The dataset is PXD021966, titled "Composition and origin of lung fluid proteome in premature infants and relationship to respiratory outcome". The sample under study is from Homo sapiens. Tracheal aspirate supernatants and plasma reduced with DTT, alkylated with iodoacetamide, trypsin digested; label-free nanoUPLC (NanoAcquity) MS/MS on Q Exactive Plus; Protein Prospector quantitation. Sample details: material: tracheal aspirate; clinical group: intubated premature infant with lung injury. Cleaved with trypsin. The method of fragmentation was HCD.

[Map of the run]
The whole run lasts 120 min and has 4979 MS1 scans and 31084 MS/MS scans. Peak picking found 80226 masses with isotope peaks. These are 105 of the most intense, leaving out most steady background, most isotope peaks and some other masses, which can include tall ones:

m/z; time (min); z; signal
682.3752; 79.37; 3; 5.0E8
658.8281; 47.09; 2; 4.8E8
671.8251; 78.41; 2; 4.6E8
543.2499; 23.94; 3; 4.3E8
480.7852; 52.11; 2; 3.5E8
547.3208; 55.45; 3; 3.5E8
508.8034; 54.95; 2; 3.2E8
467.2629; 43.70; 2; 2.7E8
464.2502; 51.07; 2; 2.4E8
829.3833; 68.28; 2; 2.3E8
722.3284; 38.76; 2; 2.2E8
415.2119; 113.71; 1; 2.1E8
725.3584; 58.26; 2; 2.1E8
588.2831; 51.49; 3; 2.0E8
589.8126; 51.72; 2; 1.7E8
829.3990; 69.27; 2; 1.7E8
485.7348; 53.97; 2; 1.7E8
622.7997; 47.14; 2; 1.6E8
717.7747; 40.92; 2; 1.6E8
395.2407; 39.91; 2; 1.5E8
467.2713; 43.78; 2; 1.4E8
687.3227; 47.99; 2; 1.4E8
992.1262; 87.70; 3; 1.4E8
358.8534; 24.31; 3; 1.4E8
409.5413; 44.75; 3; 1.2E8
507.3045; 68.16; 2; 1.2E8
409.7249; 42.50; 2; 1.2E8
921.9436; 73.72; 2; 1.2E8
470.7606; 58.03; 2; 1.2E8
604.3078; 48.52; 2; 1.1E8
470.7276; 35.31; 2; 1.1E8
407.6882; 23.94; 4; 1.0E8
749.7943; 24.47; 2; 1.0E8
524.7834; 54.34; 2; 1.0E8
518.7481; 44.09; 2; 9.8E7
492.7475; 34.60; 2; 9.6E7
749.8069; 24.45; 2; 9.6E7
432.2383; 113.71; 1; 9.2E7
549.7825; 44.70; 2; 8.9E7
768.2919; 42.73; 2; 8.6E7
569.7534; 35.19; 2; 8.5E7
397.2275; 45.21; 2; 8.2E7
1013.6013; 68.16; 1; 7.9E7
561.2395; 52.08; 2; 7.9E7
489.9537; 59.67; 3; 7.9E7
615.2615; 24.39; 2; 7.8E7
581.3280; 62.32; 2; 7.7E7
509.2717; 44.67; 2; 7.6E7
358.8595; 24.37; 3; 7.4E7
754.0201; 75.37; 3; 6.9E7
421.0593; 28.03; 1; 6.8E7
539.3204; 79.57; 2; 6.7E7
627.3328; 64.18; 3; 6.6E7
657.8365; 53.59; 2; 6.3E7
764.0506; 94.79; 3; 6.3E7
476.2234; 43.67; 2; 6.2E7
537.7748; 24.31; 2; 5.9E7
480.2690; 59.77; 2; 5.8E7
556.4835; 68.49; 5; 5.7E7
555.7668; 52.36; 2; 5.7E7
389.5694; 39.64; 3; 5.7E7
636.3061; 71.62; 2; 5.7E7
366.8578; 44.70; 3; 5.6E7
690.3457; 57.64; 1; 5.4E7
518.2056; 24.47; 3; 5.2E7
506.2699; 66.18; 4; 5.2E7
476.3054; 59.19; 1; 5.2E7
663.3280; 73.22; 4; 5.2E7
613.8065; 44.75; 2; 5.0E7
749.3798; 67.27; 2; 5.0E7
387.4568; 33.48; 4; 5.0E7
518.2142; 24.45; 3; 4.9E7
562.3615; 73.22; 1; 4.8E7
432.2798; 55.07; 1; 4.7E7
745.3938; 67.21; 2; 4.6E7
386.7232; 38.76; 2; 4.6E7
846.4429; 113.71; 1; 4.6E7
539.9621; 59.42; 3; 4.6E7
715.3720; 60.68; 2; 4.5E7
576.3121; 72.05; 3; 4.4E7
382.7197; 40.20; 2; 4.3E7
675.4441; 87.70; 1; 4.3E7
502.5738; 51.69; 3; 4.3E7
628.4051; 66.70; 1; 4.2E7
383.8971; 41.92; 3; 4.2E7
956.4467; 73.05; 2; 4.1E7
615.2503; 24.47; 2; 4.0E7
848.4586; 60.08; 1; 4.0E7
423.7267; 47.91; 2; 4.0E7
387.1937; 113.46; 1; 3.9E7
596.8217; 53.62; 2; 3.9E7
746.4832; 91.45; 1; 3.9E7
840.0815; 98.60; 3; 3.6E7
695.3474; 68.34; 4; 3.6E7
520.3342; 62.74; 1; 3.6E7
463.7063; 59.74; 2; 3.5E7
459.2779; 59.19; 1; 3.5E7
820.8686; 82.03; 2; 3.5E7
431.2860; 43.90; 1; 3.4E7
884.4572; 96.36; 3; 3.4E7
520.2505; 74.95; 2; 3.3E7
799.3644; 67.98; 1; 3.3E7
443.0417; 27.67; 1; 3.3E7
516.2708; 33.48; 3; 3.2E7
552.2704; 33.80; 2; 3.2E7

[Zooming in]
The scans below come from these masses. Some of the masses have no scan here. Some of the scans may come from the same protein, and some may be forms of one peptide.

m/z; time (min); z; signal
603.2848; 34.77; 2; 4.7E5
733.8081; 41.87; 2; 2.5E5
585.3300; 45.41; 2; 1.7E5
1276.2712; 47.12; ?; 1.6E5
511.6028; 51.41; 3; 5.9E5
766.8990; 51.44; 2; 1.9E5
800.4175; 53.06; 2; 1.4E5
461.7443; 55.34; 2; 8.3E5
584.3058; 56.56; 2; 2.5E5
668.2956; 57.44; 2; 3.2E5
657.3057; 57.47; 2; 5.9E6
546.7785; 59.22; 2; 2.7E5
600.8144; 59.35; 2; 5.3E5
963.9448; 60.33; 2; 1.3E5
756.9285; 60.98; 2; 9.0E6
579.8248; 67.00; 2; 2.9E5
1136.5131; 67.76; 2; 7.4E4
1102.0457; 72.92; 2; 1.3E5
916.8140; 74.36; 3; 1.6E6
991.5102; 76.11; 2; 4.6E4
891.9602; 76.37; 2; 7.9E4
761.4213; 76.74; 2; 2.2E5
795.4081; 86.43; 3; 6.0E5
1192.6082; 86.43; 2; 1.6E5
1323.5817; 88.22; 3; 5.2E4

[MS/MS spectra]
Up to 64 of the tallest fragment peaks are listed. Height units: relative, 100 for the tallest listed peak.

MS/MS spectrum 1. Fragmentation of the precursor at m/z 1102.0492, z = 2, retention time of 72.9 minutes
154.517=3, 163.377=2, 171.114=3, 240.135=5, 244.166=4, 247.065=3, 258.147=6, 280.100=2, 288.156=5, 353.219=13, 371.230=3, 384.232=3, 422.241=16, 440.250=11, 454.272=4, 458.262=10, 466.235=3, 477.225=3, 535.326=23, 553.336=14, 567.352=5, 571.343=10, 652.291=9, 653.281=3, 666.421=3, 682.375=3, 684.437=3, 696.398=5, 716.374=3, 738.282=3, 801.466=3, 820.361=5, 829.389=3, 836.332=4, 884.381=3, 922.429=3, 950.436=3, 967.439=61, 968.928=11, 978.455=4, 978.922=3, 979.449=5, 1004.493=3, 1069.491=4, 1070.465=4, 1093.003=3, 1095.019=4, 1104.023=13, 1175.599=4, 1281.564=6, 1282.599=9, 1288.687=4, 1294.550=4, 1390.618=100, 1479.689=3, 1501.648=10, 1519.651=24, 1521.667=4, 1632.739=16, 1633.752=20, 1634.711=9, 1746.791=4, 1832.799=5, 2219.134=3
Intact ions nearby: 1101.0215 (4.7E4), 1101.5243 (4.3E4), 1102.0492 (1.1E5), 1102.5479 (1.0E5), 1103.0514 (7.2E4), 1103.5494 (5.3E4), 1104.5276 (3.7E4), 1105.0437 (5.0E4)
Candidate sequences: {"AVSISIIEPGEEGPTAGEGFDK": "90%"}
Labelled peaks:
- b2, 171.114
- b3-H2O, 240.135
- b3, 258.147
- internal-SIS, 288.156
- b4-H2O, 353.219
- b4, 371.230
- b5-H2O, 440.250
- b5, 458.262
- y4, 466.235
- b6-H2O, 553.336
- b6, 571.343
- y6, 652.291
- b7-H2O, 666.421
- b7, 684.437
- y10, 978.455
- y10 M+1, 979.449
- y14, 1390.618
- y15-H2O, 1501.648
- y15, 1519.651
- y16, 1632.739
- y16 M+1, 1633.752

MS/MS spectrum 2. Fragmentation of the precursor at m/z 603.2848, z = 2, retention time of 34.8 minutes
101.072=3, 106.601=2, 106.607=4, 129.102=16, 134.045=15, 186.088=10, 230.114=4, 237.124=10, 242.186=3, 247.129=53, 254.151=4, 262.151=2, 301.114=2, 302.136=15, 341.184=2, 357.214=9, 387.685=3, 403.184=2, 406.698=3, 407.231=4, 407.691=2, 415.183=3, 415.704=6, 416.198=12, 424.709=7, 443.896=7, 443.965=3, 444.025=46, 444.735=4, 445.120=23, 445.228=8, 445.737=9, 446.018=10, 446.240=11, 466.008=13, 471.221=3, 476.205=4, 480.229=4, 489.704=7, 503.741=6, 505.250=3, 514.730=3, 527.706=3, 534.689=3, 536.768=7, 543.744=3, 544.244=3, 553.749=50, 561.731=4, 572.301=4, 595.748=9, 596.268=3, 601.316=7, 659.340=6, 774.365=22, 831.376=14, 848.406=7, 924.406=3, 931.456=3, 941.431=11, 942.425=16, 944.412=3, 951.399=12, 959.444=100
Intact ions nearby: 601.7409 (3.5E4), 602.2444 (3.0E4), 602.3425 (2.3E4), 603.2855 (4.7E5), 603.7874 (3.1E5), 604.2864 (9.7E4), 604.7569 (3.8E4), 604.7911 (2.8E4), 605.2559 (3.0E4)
Candidate sequences: {"KLDTNSDGQLD": "99%"}
Labelled peaks:
- imm Q, 101.072
- y1, 134.045
- internal-GQ, 186.088
- b2, 242.186
- y2, 247.129
- internal-DGQ, 301.114
- b3, 357.214
- b7(2+), 387.685
- y4-NH3, 415.183
- b8(2+), 416.198
- b9-H2O(2+), 471.221
- b9(2+), 480.229
- b10(2+), 536.768
- b5, 572.301
- b6, 659.340
- b7, 774.365
- b8, 831.376
- b9-H2O, 941.431
- b9-NH3, 942.425
- b9, 959.444

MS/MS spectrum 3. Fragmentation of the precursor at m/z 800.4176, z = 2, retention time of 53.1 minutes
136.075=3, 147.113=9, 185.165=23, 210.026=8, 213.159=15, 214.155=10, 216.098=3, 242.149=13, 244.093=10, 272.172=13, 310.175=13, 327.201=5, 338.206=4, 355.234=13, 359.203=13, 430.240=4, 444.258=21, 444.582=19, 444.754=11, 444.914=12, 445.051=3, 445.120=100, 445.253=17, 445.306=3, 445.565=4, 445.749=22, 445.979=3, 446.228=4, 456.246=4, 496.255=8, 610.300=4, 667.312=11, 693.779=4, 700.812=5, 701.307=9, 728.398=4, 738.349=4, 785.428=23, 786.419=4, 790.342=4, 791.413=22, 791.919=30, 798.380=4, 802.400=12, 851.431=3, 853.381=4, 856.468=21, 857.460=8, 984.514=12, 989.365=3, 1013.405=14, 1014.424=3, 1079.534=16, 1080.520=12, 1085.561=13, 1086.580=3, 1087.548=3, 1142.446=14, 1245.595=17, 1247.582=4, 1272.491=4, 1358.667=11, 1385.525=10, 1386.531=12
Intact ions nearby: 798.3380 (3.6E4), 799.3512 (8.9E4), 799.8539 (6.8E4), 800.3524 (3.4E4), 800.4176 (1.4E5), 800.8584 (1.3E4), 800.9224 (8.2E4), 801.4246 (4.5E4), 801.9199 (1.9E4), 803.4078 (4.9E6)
Candidate sequences: {"QLLC[Carbamidomethyl]TQAGGQLASPR": "99%"}
Labelled peaks:
- a2, 214.155
- b2, 242.149
- y2, 272.172
- b3-NH3, 338.206
- b3, 355.234
- y3, 359.203
- y4, 430.240
- y7, 728.398
- y8, 785.428
- parent-H2O(2+), 791.413
- parent-NH3(2+), 791.919
- b7-NH3, 798.380
- y9, 856.468
- y10, 984.514
- y11, 1085.561
- y12, 1245.595
- y13, 1358.667

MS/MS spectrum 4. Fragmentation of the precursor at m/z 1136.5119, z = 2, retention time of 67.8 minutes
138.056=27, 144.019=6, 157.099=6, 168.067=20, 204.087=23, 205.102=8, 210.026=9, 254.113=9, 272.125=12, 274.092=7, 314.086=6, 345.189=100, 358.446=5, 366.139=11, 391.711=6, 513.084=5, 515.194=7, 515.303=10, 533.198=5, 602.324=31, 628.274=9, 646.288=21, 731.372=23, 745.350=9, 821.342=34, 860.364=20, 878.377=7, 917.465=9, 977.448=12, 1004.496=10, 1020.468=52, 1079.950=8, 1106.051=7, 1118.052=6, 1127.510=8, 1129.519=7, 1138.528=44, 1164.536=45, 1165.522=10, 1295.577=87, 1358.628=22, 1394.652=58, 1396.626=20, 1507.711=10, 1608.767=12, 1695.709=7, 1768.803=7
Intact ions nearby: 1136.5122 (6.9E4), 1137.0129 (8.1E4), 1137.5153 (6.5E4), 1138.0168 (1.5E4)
Candidate sequences: {"TMP[Oxidation]SAC[Carbamidomethyl]TLVMC[Carbamidomethyl]SSVESGLP[Oxidation]GR": "60%", "TM[Oxidation]PSAC[Carbamidomethyl]TLVMC[Carbamidomethyl]SSVESGLP[Oxidation]GR": "15%", "something unlisted": "25%"}
Localization is not certain.
Labelled peaks (first sequence):
- a2, 205.102
- internal-P[Oxidation]SA-H2O, 254.113
- internal-P[Oxidation]SA, 272.125
- y3, 345.189
- y5, 515.303
- y6, 602.324
- internal-P[Oxidation]SAC[Carbamidomethyl]TL, 646.288
- y7, 731.372
- y14-H2O(2+), 745.350
- b8-H2O, 860.364
- b8, 878.377
- y9, 917.465
- b9, 977.448
- y10, 1004.496
- y19(2+), 1020.468
- parent-H2O(2+), 1127.510
- y11, 1164.536
- y12, 1295.577
- y13, 1394.652
- y14, 1507.711
- y15, 1608.767
- y16, 1768.803

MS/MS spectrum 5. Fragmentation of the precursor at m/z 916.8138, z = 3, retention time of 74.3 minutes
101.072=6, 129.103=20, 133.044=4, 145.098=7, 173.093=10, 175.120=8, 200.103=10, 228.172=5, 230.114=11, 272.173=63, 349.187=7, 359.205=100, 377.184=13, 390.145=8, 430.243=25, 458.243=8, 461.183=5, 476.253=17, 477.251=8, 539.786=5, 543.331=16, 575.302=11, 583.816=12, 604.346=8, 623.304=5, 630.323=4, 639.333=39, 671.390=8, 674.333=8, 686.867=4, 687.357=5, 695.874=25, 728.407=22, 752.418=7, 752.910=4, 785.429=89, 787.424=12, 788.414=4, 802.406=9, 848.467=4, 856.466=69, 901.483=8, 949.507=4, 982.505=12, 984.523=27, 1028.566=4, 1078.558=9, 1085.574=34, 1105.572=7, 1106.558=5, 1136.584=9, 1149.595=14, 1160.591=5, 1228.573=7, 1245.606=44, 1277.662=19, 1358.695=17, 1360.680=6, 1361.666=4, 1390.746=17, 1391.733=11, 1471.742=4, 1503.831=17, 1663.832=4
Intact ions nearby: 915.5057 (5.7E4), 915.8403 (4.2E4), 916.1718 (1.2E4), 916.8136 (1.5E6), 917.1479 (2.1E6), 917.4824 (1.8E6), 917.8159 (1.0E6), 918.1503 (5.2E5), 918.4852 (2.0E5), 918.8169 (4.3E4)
Relative to scan 3, this peptide measures about 1148.60 Da heavier. The peaks in common include scan 3's y4, y7, y8, y9, y10, y11, y12 and y13. Moved by the same mass: scan 3's b2 to 1390.746 (b13 here), b3 to 1503.831 (b14 here).
Candidate sequences: {"TAGFVKPFTEAQLLC[Carbamidomethyl]TQAGGQLASPR": "99%"}
Labelled peaks:
- imm Q, 101.072
- imm C(cam), 133.044
- a2, 145.098
- b2, 173.093
- y1, 175.120
- internal-AQ, 200.103
- internal-VK, 228.172
- b3, 230.114
- y2, 272.173
- a4, 349.187
- y3, 359.205
- b4, 377.184
- internal-C[Carbamidomethyl]TQ, 390.145
- y4, 430.243
- b5-H2O, 458.243
- internal-C[Carbamidomethyl]TQA, 461.183
- b5, 476.253
- b10(2+), 539.786
- y5, 543.331
- b11(2+), 575.302
- b6, 604.346
- y12(2+), 623.304
- b12-H2O(2+), 630.323
- b12(2+), 639.333
- y6, 671.390
- b13-H2O(2+), 686.867
- b13-NH3(2+), 687.357
- b13(2+), 695.874
- y7, 728.407
- b14(2+), 752.418
- y8, 785.429
- b8, 848.467
- y9, 856.466
- b9, 949.507
- b18(2+), 982.505
- y10, 984.523
- b10, 1078.558
- y11, 1085.574
- b11, 1149.595
- y12-NH3, 1228.573
- y12, 1245.606
- b12, 1277.662
- y13, 1358.695
- b13, 1390.746
- b14, 1503.831

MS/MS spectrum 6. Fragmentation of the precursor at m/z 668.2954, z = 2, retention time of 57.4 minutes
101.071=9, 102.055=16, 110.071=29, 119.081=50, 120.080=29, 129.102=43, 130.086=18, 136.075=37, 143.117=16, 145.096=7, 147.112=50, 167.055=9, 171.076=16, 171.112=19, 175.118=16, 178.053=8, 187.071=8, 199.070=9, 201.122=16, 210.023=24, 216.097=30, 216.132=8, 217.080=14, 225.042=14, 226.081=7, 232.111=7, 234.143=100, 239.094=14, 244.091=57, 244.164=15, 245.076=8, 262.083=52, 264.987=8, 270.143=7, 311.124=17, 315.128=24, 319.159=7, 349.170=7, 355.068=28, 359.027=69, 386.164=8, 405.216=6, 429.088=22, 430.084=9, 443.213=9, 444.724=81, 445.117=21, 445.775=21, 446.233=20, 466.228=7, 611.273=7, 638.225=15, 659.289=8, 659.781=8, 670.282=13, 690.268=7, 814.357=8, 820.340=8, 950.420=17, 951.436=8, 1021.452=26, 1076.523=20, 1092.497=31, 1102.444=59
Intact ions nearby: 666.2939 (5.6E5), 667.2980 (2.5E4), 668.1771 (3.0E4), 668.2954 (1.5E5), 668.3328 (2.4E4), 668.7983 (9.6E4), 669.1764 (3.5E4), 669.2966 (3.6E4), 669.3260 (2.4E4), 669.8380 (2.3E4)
Candidate sequences: {"NEAAFLSMTDSK with a sodium ion in place of a proton (+21.982 Da) (unlocalised)": "90%"}
Labelled peaks:
- imm E, 102.055
- imm F, 120.080
- y1-H2O, 129.102
- y1-NH3, 130.086
- y1, 147.112
- a2, 216.097
- y2-H2O, 216.132
- b2-H2O, 226.081
- y2, 234.143
- b2, 244.091
- b3, 315.128
- b4, 386.164
- y11(2+), 611.273
- parent-H2O(2+), 659.289
- parent-NH3(2+), 659.781
- y6, 690.268
- y8, 950.420
- y9, 1021.452
- y10, 1092.497
- b10, 1102.444

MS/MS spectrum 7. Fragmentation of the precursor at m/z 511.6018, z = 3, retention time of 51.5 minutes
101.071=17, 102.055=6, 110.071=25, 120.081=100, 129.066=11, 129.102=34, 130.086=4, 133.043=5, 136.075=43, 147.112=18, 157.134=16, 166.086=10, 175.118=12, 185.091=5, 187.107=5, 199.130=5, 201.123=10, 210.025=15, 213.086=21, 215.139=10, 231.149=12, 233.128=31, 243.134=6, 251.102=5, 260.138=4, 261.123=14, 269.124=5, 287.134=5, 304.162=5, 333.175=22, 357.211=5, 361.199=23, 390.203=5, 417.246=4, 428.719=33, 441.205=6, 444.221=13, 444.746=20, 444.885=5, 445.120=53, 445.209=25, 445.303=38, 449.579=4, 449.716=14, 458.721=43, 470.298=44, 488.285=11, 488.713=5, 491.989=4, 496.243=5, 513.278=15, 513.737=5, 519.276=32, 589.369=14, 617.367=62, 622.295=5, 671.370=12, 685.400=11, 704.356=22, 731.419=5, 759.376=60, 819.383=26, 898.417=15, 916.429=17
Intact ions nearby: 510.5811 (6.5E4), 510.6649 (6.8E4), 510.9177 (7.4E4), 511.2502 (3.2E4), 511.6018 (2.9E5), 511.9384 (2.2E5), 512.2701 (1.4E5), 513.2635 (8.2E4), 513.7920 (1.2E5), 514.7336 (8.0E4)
Candidate sequences: {"KVELFPN[Deamidated]GQSVGEK": "99%"}
Labelled peaks:
- imm Q, 101.071
- imm E, 102.055
- imm F, 120.081
- y1-H2O, 129.102
- y1-NH3, 130.086
- y1, 147.112
- y5(2+), 260.138
- y3, 333.175
- b3, 357.211
- internal-ELF, 390.203
- y9-H2O(2+), 449.716
- y9(2+), 458.721
- b4, 470.298
- y5, 519.276
- a5, 589.369
- b5, 617.367
- y7, 704.356
- y8, 819.383
- y9-H2O, 898.417
- y9, 916.429

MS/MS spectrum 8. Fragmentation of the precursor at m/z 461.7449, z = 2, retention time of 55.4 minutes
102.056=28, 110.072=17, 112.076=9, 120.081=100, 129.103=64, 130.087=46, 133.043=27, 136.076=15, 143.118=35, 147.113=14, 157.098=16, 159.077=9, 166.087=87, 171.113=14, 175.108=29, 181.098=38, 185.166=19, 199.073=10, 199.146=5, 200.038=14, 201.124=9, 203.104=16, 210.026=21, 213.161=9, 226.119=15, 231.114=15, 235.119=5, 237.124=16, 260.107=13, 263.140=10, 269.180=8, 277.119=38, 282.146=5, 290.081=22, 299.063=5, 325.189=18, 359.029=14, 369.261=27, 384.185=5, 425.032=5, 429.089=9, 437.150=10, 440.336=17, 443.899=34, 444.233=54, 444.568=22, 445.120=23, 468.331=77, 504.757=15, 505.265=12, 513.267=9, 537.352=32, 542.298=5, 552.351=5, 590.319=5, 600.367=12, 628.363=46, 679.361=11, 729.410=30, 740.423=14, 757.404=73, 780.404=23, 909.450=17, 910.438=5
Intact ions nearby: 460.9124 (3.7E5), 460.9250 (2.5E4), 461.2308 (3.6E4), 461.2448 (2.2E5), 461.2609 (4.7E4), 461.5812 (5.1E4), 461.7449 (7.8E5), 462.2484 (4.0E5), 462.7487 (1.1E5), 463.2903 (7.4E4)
Candidate sequences: {"RLVVC[Carbamidomethyl]EF": "90%"}
Labelled peaks:
- imm E, 102.056
- imm F, 120.081
- imm C(cam), 133.043
- y1, 166.087
- y2-H2O, 277.119
- b3, 369.261
- y3-H2O, 437.150
- a4, 440.336
- b4, 468.331
- a5, 600.367
- b5, 628.363
- a6, 729.410
- b6, 757.404

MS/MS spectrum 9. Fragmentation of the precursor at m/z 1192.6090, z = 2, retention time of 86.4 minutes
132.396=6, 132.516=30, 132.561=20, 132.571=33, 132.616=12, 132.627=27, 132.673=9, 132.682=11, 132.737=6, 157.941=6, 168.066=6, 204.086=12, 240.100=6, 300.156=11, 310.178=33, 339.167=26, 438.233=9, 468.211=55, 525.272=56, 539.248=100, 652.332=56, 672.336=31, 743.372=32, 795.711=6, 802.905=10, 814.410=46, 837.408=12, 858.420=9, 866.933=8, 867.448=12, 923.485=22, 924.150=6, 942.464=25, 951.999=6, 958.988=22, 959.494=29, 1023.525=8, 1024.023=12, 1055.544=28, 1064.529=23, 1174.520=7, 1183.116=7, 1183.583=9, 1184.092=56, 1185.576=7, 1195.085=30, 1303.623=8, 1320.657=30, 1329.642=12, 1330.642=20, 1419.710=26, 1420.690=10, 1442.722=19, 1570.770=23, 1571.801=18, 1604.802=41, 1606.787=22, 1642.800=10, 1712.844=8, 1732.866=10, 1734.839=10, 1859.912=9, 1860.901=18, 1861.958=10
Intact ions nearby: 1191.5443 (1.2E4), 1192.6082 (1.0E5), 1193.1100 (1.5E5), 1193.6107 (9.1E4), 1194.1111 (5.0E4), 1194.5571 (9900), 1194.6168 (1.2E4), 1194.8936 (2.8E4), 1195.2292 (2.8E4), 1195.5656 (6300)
Candidate sequences: {"[Gln->pyro-Glu]-QQVEALQGQVQHLQAAFSQYK": "99%"}
Labelled peaks:
- b2, 240.100
- internal-VEA, 300.156
- y2, 310.178
- b3, 339.167
- y3, 438.233
- b4, 468.211
- y4, 525.272
- b5, 539.248
- b6, 652.332
- y5, 672.336
- y6, 743.372
- y14(2+), 802.905
- y7, 814.410
- b8, 837.408
- y15-NH3(2+), 858.420
- y15(2+), 866.933
- y16(2+), 923.485
- y8, 942.464
- y17(2+), 958.988
- y17(2+) M+1, 959.494
- y18(2+), 1023.525
- y18(2+) M+1, 1024.023
- y9, 1055.544
- b10, 1064.529
- parent-H2O(2+), 1183.583
- parent-NH3(2+), 1184.092
- y11-NH3, 1303.623
- y11, 1320.657
- b12, 1329.642
- y12, 1419.710
- b13, 1442.722
- b14, 1570.770
- y14, 1604.802
- b16, 1712.844
- y15, 1732.866
- b17, 1859.912
- b17 M+1, 1860.901

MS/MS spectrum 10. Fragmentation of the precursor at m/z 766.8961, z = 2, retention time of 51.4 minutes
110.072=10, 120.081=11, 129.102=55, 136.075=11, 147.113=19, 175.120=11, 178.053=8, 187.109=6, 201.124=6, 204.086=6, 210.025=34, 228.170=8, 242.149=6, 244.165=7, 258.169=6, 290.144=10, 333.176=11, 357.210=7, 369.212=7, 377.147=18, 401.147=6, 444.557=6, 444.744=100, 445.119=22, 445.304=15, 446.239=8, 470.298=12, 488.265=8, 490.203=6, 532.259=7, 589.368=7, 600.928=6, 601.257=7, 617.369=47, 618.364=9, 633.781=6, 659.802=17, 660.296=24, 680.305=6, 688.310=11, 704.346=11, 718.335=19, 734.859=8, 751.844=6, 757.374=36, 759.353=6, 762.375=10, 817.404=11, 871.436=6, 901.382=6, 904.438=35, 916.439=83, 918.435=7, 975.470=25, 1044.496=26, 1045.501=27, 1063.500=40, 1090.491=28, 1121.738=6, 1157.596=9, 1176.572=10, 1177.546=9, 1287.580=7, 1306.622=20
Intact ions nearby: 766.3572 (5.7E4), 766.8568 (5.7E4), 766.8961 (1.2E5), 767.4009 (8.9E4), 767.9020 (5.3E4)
The same neutral mass as scan 7, in a different charge state and at about the same time. Shared peaks include that scan's b3, b4, b5, y1, y3, y7 and y9.
Candidate sequences: {"KVELFPN[Deamidated]GQSVGEK": "95%"}
Labelled peaks:
- imm F, 120.081
- y1-H2O, 129.102
- y1, 147.113
- b2, 228.170
- y3, 333.176
- b3, 357.210
- b4, 470.298
- y10(2+), 532.259
- a5, 589.368
- b5, 617.369
- y7, 704.346
- y9, 916.439
- y10-H2O, 1045.501
- y10, 1063.500
- y11, 1176.572

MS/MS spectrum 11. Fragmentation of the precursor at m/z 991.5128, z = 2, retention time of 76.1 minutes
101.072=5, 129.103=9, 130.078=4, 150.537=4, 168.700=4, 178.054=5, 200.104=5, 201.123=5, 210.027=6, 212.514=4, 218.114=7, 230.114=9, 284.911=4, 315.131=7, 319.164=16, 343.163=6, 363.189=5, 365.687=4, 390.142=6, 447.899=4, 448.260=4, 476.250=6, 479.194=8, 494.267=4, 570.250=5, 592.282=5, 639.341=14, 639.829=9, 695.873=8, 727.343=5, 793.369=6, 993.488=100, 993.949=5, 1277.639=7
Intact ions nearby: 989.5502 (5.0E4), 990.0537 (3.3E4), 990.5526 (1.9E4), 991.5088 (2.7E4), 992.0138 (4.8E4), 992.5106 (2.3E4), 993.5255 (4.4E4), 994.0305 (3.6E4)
Compared with scan 5, this peptide measures about 766.41 Da lighter. The peaks in common include that scan's b3, b5, b12, b12(2+) and b13(2+). Shifted by that mass: scan 5's y10 to 218.114 (y2 here), y11 to 319.164 (y3 here), y12 to 479.194 (y4 here), y13 to 592.282 (y5 here).
Candidate sequences: {"TAGFVKPFTEAQLLC[Carbamidomethyl]TQA": "90%"}
Labelled peaks:
- imm Q, 101.072
- y2-H2O, 200.104
- y2, 218.114
- b3, 230.114
- y3, 319.164
- internal-C[Carbamidomethyl]TQ, 390.142
- a5, 448.260
- b5, 476.250
- y4, 479.194
- y5, 592.282
- b12(2+), 639.341
- b13(2+), 695.873
- b12, 1277.639

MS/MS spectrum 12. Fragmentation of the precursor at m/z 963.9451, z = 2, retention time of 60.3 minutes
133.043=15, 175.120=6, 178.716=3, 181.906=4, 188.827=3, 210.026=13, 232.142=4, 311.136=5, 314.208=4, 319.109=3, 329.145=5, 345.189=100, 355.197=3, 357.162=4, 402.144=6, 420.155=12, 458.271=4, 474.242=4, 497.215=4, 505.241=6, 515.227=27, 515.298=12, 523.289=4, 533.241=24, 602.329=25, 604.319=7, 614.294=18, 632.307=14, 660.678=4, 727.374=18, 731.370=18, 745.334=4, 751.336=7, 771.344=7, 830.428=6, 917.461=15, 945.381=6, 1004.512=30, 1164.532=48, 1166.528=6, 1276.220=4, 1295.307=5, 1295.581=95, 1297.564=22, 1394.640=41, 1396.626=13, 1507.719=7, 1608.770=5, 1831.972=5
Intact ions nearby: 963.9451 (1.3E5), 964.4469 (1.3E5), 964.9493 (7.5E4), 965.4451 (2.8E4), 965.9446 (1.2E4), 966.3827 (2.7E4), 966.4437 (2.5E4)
Candidate sequences: {"SAC[Carbamidomethyl]TLVMC[Carbamidomethyl]SSVESGLP[Oxidation]GR": "90%"}
Labelled peaks:
- imm C(cam), 133.043
- y1, 175.120
- y2, 232.142
- internal-TLV, 314.208
- b3, 319.109
- y3, 345.189
- b4-H2O, 402.144
- b4, 420.155
- y4, 458.271
- internal-C[Carbamidomethyl]TLV, 474.242
- b5-H2O, 515.227
- y5, 515.298
- b5, 533.241
- y6, 602.329
- b6-H2O, 614.294
- b6, 632.307
- y7, 731.370
- b7-H2O, 745.334
- y8, 830.428
- y9, 917.461
- y10, 1004.512
- y11, 1164.532
- y12, 1295.581
- y13, 1394.640
- y14, 1507.719
- y15, 1608.770

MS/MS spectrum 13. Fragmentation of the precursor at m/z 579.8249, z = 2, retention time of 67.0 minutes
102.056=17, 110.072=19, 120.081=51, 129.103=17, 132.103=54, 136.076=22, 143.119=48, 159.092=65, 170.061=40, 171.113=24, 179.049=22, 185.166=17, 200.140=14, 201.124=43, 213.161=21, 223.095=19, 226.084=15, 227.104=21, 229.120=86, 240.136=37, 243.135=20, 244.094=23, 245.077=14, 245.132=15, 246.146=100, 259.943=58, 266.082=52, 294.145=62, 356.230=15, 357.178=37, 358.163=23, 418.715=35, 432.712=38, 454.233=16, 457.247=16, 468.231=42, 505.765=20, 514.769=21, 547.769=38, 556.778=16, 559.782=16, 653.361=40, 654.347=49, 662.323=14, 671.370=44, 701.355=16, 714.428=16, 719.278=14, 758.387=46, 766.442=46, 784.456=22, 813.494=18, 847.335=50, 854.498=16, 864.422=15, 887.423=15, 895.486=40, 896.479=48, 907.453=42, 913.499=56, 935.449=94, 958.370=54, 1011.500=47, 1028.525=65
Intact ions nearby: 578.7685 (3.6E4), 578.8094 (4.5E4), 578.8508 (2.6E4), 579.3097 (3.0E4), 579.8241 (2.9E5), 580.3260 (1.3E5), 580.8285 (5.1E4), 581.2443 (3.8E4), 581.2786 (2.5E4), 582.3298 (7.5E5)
Candidate sequences: {"QKVDSLLENL": "99%"}
Labelled peaks:
- imm E, 102.056
- y1, 132.103
- y2-NH3, 229.120
- b2-NH3, 240.136
- y2, 246.146
- b3, 356.230
- y3-H2O, 357.178
- y3-NH3, 358.163
- b4-NH3, 454.233
- b8(2+), 457.247
- b9-NH3(2+), 505.765
- b6-H2O, 653.361
- b6-NH3, 654.347
- b6, 671.370
- b7-H2O, 766.442
- b7, 784.456
- b8-H2O, 895.486
- b8-NH3, 896.479
- b8, 913.499

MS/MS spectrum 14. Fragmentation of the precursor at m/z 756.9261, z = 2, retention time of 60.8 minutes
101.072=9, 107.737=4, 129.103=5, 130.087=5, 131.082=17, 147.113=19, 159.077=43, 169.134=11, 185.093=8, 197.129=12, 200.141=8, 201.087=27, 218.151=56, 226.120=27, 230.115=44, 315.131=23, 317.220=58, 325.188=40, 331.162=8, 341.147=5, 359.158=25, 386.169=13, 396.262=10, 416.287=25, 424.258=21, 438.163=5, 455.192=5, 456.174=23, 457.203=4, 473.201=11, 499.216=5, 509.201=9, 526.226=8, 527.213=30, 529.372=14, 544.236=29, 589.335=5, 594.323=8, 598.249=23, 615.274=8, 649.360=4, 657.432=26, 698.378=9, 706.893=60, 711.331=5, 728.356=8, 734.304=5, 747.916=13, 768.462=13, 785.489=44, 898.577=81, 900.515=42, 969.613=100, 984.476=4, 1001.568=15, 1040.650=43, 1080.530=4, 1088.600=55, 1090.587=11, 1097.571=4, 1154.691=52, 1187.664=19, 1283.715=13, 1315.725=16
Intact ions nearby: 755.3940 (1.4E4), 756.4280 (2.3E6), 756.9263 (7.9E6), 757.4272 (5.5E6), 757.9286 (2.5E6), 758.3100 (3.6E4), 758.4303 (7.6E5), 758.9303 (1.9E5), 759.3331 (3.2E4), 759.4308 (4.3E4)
Candidate sequences: {"SAAENAALQQLVVAK": "99%"}
Labelled peaks:
- imm Q, 101.072
- y1-H2O, 129.103
- y1-NH3, 130.087
- a2, 131.082
- y1, 147.113
- b2, 159.077
- y2-H2O, 200.141
- internal-AE, 201.087
- y2, 218.151
- b3, 230.115
- internal-AEN, 315.131
- y3, 317.220
- a4, 331.162
- b4-H2O, 341.147
- b4, 359.158
- internal-AAEN, 386.169
- y4, 416.287
- b5-H2O, 455.192
- b5-NH3, 456.174
- b5, 473.201
- b6-H2O, 526.226
- b6-NH3, 527.213
- y5, 529.372
- b6, 544.236
- b7-NH3, 598.249
- b7, 615.274
- y6, 657.432
- b8-NH3, 711.331
- b8, 728.356
- parent-H2O(2+), 747.916
- y7-NH3, 768.462
- y7, 785.489
- y8, 898.577
- y9, 969.613
- b10, 984.476
- y10, 1040.650
- b11-NH3, 1080.530
- b11, 1097.571
- y11, 1154.691
Probably mixed in: VPQVSTPTLVEVSR, charge 2, m/z 756.43; its peaks: b2 197.129, b3 325.188, b4 424.258, y5 589.335, y8 900.515, y9 1001.568, y10 1088.600, y11 1187.664, y12 1315.725

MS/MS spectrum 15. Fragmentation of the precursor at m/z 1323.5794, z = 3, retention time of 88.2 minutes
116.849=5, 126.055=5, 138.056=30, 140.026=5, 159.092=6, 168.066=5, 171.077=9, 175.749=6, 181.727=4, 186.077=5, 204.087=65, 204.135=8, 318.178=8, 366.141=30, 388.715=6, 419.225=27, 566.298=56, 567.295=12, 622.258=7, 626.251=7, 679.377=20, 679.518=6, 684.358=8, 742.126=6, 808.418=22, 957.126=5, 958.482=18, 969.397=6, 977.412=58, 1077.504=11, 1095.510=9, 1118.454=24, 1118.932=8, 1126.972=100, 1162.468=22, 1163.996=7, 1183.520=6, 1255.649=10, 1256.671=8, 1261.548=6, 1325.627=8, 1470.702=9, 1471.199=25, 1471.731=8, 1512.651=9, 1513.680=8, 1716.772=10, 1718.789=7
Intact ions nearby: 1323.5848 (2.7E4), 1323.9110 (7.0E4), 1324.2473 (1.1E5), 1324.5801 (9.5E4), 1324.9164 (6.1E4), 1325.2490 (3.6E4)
Candidate sequences: {"FTYPTGESLVYSNWAP[Oxidation]GEPNDDGGSEDC[Carbamidomethyl]VEIFTNGK": "40%", "something unlisted": "60%"}
Labelled peaks:
- imm W, 159.092
- internal-P[Oxidation]G, 171.077
- y2, 204.135
- y3, 318.178
- y4, 419.225
- y5, 566.298
- y6, 679.377
- y7, 808.418
- y18(2+), 977.412
- b10-H2O, 1077.504
- y21-NH3(2+), 1118.454
- y21(2+), 1126.972
- y22(2+), 1162.468
- y14, 1512.651
- b15, 1716.772

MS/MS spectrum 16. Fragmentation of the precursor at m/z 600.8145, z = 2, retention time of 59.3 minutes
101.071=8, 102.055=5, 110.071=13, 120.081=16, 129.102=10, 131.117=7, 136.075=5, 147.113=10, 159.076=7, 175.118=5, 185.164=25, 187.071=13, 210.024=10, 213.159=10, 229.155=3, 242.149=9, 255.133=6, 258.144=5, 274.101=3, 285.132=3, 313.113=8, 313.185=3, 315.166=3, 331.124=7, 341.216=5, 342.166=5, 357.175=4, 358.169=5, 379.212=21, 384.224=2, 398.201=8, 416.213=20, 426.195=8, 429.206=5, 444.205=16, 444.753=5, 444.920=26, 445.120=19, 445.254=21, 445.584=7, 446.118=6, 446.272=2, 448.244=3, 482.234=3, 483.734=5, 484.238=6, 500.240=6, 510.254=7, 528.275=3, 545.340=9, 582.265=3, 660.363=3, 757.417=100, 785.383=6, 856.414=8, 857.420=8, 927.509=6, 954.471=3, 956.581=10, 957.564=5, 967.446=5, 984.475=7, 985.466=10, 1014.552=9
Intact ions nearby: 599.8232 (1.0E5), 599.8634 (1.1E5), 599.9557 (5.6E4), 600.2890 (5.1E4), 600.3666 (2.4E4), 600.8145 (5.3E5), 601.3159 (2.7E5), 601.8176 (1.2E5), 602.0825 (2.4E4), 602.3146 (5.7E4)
Candidate sequences: {"GESGLPDVASLR": "99%"}
Labelled peaks:
- imm E, 102.055
- a2, 159.076
- y1, 175.118
- b2, 187.071
- internal-SGL, 258.144
- b3, 274.101
- b4-H2O, 313.113
- b4, 331.124
- y7(2+), 379.212
- a5, 416.213
- b5-H2O, 426.195
- b5, 444.205
- y4, 446.272
- y5, 545.340
- y6, 660.363
- y7, 757.417
- y9, 927.509
- y10, 1014.552

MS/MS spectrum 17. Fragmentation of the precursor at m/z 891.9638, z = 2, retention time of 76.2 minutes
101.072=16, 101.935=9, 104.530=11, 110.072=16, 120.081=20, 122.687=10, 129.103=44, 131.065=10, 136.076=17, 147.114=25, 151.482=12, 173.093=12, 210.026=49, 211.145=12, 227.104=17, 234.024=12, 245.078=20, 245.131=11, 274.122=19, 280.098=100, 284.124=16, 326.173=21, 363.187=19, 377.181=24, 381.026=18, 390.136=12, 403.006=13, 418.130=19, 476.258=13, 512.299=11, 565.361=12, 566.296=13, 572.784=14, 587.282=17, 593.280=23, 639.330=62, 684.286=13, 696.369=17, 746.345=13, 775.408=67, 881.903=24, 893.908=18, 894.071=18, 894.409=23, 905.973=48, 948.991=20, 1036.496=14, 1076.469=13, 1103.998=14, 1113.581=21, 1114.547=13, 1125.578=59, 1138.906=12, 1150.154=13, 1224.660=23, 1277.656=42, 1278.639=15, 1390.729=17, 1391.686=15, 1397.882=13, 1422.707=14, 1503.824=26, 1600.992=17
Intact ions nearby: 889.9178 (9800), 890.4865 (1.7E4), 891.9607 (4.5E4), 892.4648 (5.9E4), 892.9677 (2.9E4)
Relative to scan 11, the neutral mass is about 199.10 Da lighter. The peaks in common include scan 11's b5, b12 and b12(2+). Moved by the same mass: scan 11's y4 to 280.098 (y2 here).
Candidate sequences: {"TAGFVKPFTEAQLLC[Carbamidomethyl]T": "65%", "something unlisted": "35%"}
Labelled peaks:
- imm Q, 101.072
- imm F, 120.081
- b2, 173.093
- y2, 280.098
- b4, 377.181
- b5, 476.258
- b11-H2O(2+), 566.296
- b12(2+), 639.330
- b12, 1277.656
- b13, 1390.729
- b14, 1503.824

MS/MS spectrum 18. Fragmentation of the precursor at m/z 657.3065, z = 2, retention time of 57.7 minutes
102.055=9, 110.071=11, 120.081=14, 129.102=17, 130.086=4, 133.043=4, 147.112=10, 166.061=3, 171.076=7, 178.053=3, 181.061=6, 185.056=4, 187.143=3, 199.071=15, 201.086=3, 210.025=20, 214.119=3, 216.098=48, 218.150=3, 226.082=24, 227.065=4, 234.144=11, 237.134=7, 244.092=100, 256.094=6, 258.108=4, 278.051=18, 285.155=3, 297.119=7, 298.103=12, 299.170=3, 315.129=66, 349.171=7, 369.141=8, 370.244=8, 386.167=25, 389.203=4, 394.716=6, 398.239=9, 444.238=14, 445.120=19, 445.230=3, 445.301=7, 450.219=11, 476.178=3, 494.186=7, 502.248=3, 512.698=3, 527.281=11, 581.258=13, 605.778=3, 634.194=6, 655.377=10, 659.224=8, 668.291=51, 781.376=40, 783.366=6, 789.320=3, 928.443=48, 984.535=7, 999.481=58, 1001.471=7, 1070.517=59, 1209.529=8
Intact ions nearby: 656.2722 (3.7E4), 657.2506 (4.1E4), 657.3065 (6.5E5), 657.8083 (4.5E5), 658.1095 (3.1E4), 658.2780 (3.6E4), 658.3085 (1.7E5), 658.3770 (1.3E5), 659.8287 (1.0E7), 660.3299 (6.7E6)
Relative to scan 6, this peptide measures about 21.98 Da lighter. Recurring here: scan 6's b2, b3, b4, y1 and y2. Shifted by that mass: scan 6's y6 to 668.291, y8 to 928.443, y9 to 999.481, y10 to 1070.517.
Candidate sequences: {"NEAAFLSMTDSK": "99%"}
Labelled peaks:
- imm E, 102.055
- imm F, 120.081
- y1-H2O, 129.102
- y1-NH3, 130.086
- y1, 147.112
- internal-EA, 201.086
- a2, 216.098
- b2-H2O, 226.082
- b2-NH3, 227.065
- y2, 234.144
- b2, 244.092
- b3-H2O, 297.119
- b3-NH3, 298.103
- b3, 315.129
- y3, 349.171
- b4-NH3, 369.141
- b4, 386.167
- y4, 450.219
- y5, 581.258
- y6, 668.291
- y7, 781.376
- y8, 928.443
- y9, 999.481
- y10, 1070.517

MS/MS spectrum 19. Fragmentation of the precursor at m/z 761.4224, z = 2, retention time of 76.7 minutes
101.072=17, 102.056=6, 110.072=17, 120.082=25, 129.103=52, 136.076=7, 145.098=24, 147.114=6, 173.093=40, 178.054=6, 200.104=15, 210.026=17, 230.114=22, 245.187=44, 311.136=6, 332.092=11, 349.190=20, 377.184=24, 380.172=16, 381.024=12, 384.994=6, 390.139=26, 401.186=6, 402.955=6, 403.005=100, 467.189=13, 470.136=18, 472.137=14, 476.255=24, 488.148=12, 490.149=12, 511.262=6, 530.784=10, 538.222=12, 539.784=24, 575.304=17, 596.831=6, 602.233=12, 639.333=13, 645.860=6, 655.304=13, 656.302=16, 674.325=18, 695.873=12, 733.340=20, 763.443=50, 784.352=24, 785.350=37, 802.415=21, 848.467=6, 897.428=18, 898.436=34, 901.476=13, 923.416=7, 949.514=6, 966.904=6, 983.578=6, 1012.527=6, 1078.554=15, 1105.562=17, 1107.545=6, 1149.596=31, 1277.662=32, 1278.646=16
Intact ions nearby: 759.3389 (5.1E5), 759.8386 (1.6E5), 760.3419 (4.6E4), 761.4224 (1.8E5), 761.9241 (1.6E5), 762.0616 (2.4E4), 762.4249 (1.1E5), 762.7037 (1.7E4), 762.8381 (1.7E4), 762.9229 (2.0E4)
Compared with scan 11, this peptide measures about 460.18 Da lighter. Recurring here: scan 11's b3, b5, b12, b12(2+) and b13(2+).
Candidate sequences: {"TAGFVKPFTEAQLL": "99%"}
Labelled peaks:
- imm Q, 101.072
- imm E, 102.056
- imm F, 120.082
- a2, 145.098
- b2, 173.093
- b3, 230.114
- y2, 245.187
- a4, 349.190
- b4, 377.184
- b5, 476.255
- b10-H2O(2+), 530.784
- b10(2+), 539.784
- b11(2+), 575.304
- b12(2+), 639.333
- b13(2+), 695.873
- b8, 848.467
- y8-NH3, 901.476
- b9, 949.514
- b10, 1078.554
- b11, 1149.596
- b12, 1277.662

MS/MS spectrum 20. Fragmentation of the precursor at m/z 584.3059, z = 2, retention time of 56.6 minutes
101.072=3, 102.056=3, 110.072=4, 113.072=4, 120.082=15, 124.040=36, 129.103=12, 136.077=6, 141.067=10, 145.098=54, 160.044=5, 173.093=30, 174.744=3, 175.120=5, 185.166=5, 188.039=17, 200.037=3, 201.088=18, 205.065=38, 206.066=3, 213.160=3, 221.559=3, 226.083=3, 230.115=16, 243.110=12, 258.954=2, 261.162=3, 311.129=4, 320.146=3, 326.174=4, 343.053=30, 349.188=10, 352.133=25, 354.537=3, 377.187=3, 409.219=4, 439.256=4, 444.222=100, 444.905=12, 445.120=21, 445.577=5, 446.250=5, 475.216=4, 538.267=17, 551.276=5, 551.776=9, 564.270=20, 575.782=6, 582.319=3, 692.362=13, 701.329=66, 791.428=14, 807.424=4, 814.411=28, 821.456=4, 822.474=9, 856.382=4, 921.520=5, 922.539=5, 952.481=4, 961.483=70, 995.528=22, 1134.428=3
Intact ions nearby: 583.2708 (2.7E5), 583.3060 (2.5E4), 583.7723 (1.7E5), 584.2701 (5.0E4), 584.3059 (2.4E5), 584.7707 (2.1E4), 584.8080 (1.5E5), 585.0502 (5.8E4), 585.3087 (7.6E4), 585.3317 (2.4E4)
Against scan 19, this peptide measures about 354.23 Da lighter. Shared peaks include that scan's b2, b3 and b4.
Candidate sequences: {"TAGFVKPFTEA": "99%"}
Labelled peaks:
- imm E, 102.056
- imm F, 120.082
- a2, 145.098
- b2, 173.093
- y2-H2O, 201.088
- b3, 230.115
- y3, 320.146
- a4, 349.188
- b4, 377.187
- y5, 564.270
- y6, 692.362
- y7, 791.428
- y9, 995.528

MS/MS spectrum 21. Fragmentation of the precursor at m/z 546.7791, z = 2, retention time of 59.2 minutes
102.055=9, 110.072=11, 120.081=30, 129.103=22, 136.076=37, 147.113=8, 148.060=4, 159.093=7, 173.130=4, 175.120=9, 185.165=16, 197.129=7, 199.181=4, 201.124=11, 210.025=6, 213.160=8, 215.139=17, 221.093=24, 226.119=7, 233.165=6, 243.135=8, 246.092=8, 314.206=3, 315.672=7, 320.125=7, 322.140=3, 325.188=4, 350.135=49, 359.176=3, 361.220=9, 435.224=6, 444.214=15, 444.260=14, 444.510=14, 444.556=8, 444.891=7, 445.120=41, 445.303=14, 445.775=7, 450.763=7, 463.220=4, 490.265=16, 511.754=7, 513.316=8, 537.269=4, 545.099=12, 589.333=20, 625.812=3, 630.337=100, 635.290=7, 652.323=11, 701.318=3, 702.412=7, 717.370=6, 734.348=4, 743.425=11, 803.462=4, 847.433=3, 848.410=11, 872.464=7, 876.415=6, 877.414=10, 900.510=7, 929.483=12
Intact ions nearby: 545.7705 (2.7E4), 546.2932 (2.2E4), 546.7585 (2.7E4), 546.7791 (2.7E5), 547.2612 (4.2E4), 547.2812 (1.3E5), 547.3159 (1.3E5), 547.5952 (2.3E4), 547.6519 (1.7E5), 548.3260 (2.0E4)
Candidate sequences: {"YGEIPNFPR": "98%"}
Labelled peaks:
- imm E, 102.055
- imm F, 120.081
- imm Y, 136.076
- y1, 175.120
- b2, 221.093
- y5(2+), 315.672
- a3, 322.140
- internal-IPN, 325.188
- b3, 350.135
- a4, 435.224
- b4, 463.220
- y5, 630.337
- y6, 743.425
- y7, 872.464
- y8, 929.483

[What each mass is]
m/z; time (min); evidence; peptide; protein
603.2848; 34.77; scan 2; KLDTNSDGQLD; S100A11
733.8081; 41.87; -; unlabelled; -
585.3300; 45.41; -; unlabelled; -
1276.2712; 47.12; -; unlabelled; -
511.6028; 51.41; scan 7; KVELFPN[Deamidated]GQSVGEK; SFTPD
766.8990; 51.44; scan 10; KVELFPN[Deamidated]GQSVGEK; SFTPD
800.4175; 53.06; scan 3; QLLC[Carbamidomethyl]TQAGGQLASPR; SFTPD
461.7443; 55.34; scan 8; RLVVC[Carbamidomethyl]EF; SFTPD
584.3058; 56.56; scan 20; TAGFVKPFTEA; SFTPD
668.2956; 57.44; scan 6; NEAAFLSMTDSK + a sodium ion in place of a proton (+21.982 Da) (site open); SFTPD
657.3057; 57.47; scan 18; NEAAFLSMTDSK; SFTPD
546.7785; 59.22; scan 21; YGEIPNFPR; PNP
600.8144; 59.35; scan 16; GESGLPDVASLR; SFTPD
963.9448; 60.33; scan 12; SAC[Carbamidomethyl]TLVMC[Carbamidomethyl]SSVESGLP[Oxidation]GR; SFTPD
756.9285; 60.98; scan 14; SAAENAALQQLVVAK; SFTPD
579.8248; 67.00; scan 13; QKVDSLLENL; HNRNPC (or a close relative)
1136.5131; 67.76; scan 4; TMP[Oxidation]SAC[Carbamidomethyl]TLVMC[Carbamidomethyl]SSVESGLP[Oxidation]GR (uncertain); SFTPD, if the peptide is right
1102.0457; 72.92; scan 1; AVSISIIEPGEEGPTAGEGFDK; AGER (or a close relative)
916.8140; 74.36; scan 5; TAGFVKPFTEAQLLC[Carbamidomethyl]TQAGGQLASPR; SFTPD
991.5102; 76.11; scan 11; TAGFVKPFTEAQLLC[Carbamidomethyl]TQA; SFTPD
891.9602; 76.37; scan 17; TAGFVKPFTEAQLLC[Carbamidomethyl]T (uncertain); SFTPD, if the peptide is right
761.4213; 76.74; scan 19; TAGFVKPFTEAQLL; SFTPD
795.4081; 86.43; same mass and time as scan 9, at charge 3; [Gln->pyro-Glu]-QQVEALQGQVQHLQAAFSQYK; SFTPD
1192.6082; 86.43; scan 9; [Gln->pyro-Glu]-QQVEALQGQVQHLQAAFSQYK; SFTPD
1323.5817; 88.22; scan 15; FTYPTGESLVYSNWAP[Oxidation]GEPNDDGGSEDC[Carbamidomethyl]VEIFTNGK (only a guess); SFTPD, if the peptide is right

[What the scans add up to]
- Scans 3, 5, 6, 7, 8, 9, 10, 11, 12, 14, 16, 18, 19 and 20: 12 peptides of Pulmonary surfactant-associated protein D (SFTPD, P35247). These scans cover residues 33-50, 217-263, 267-319 and 369-375 of its 375 residues. Scans 4, 15 and 17 may belong here too.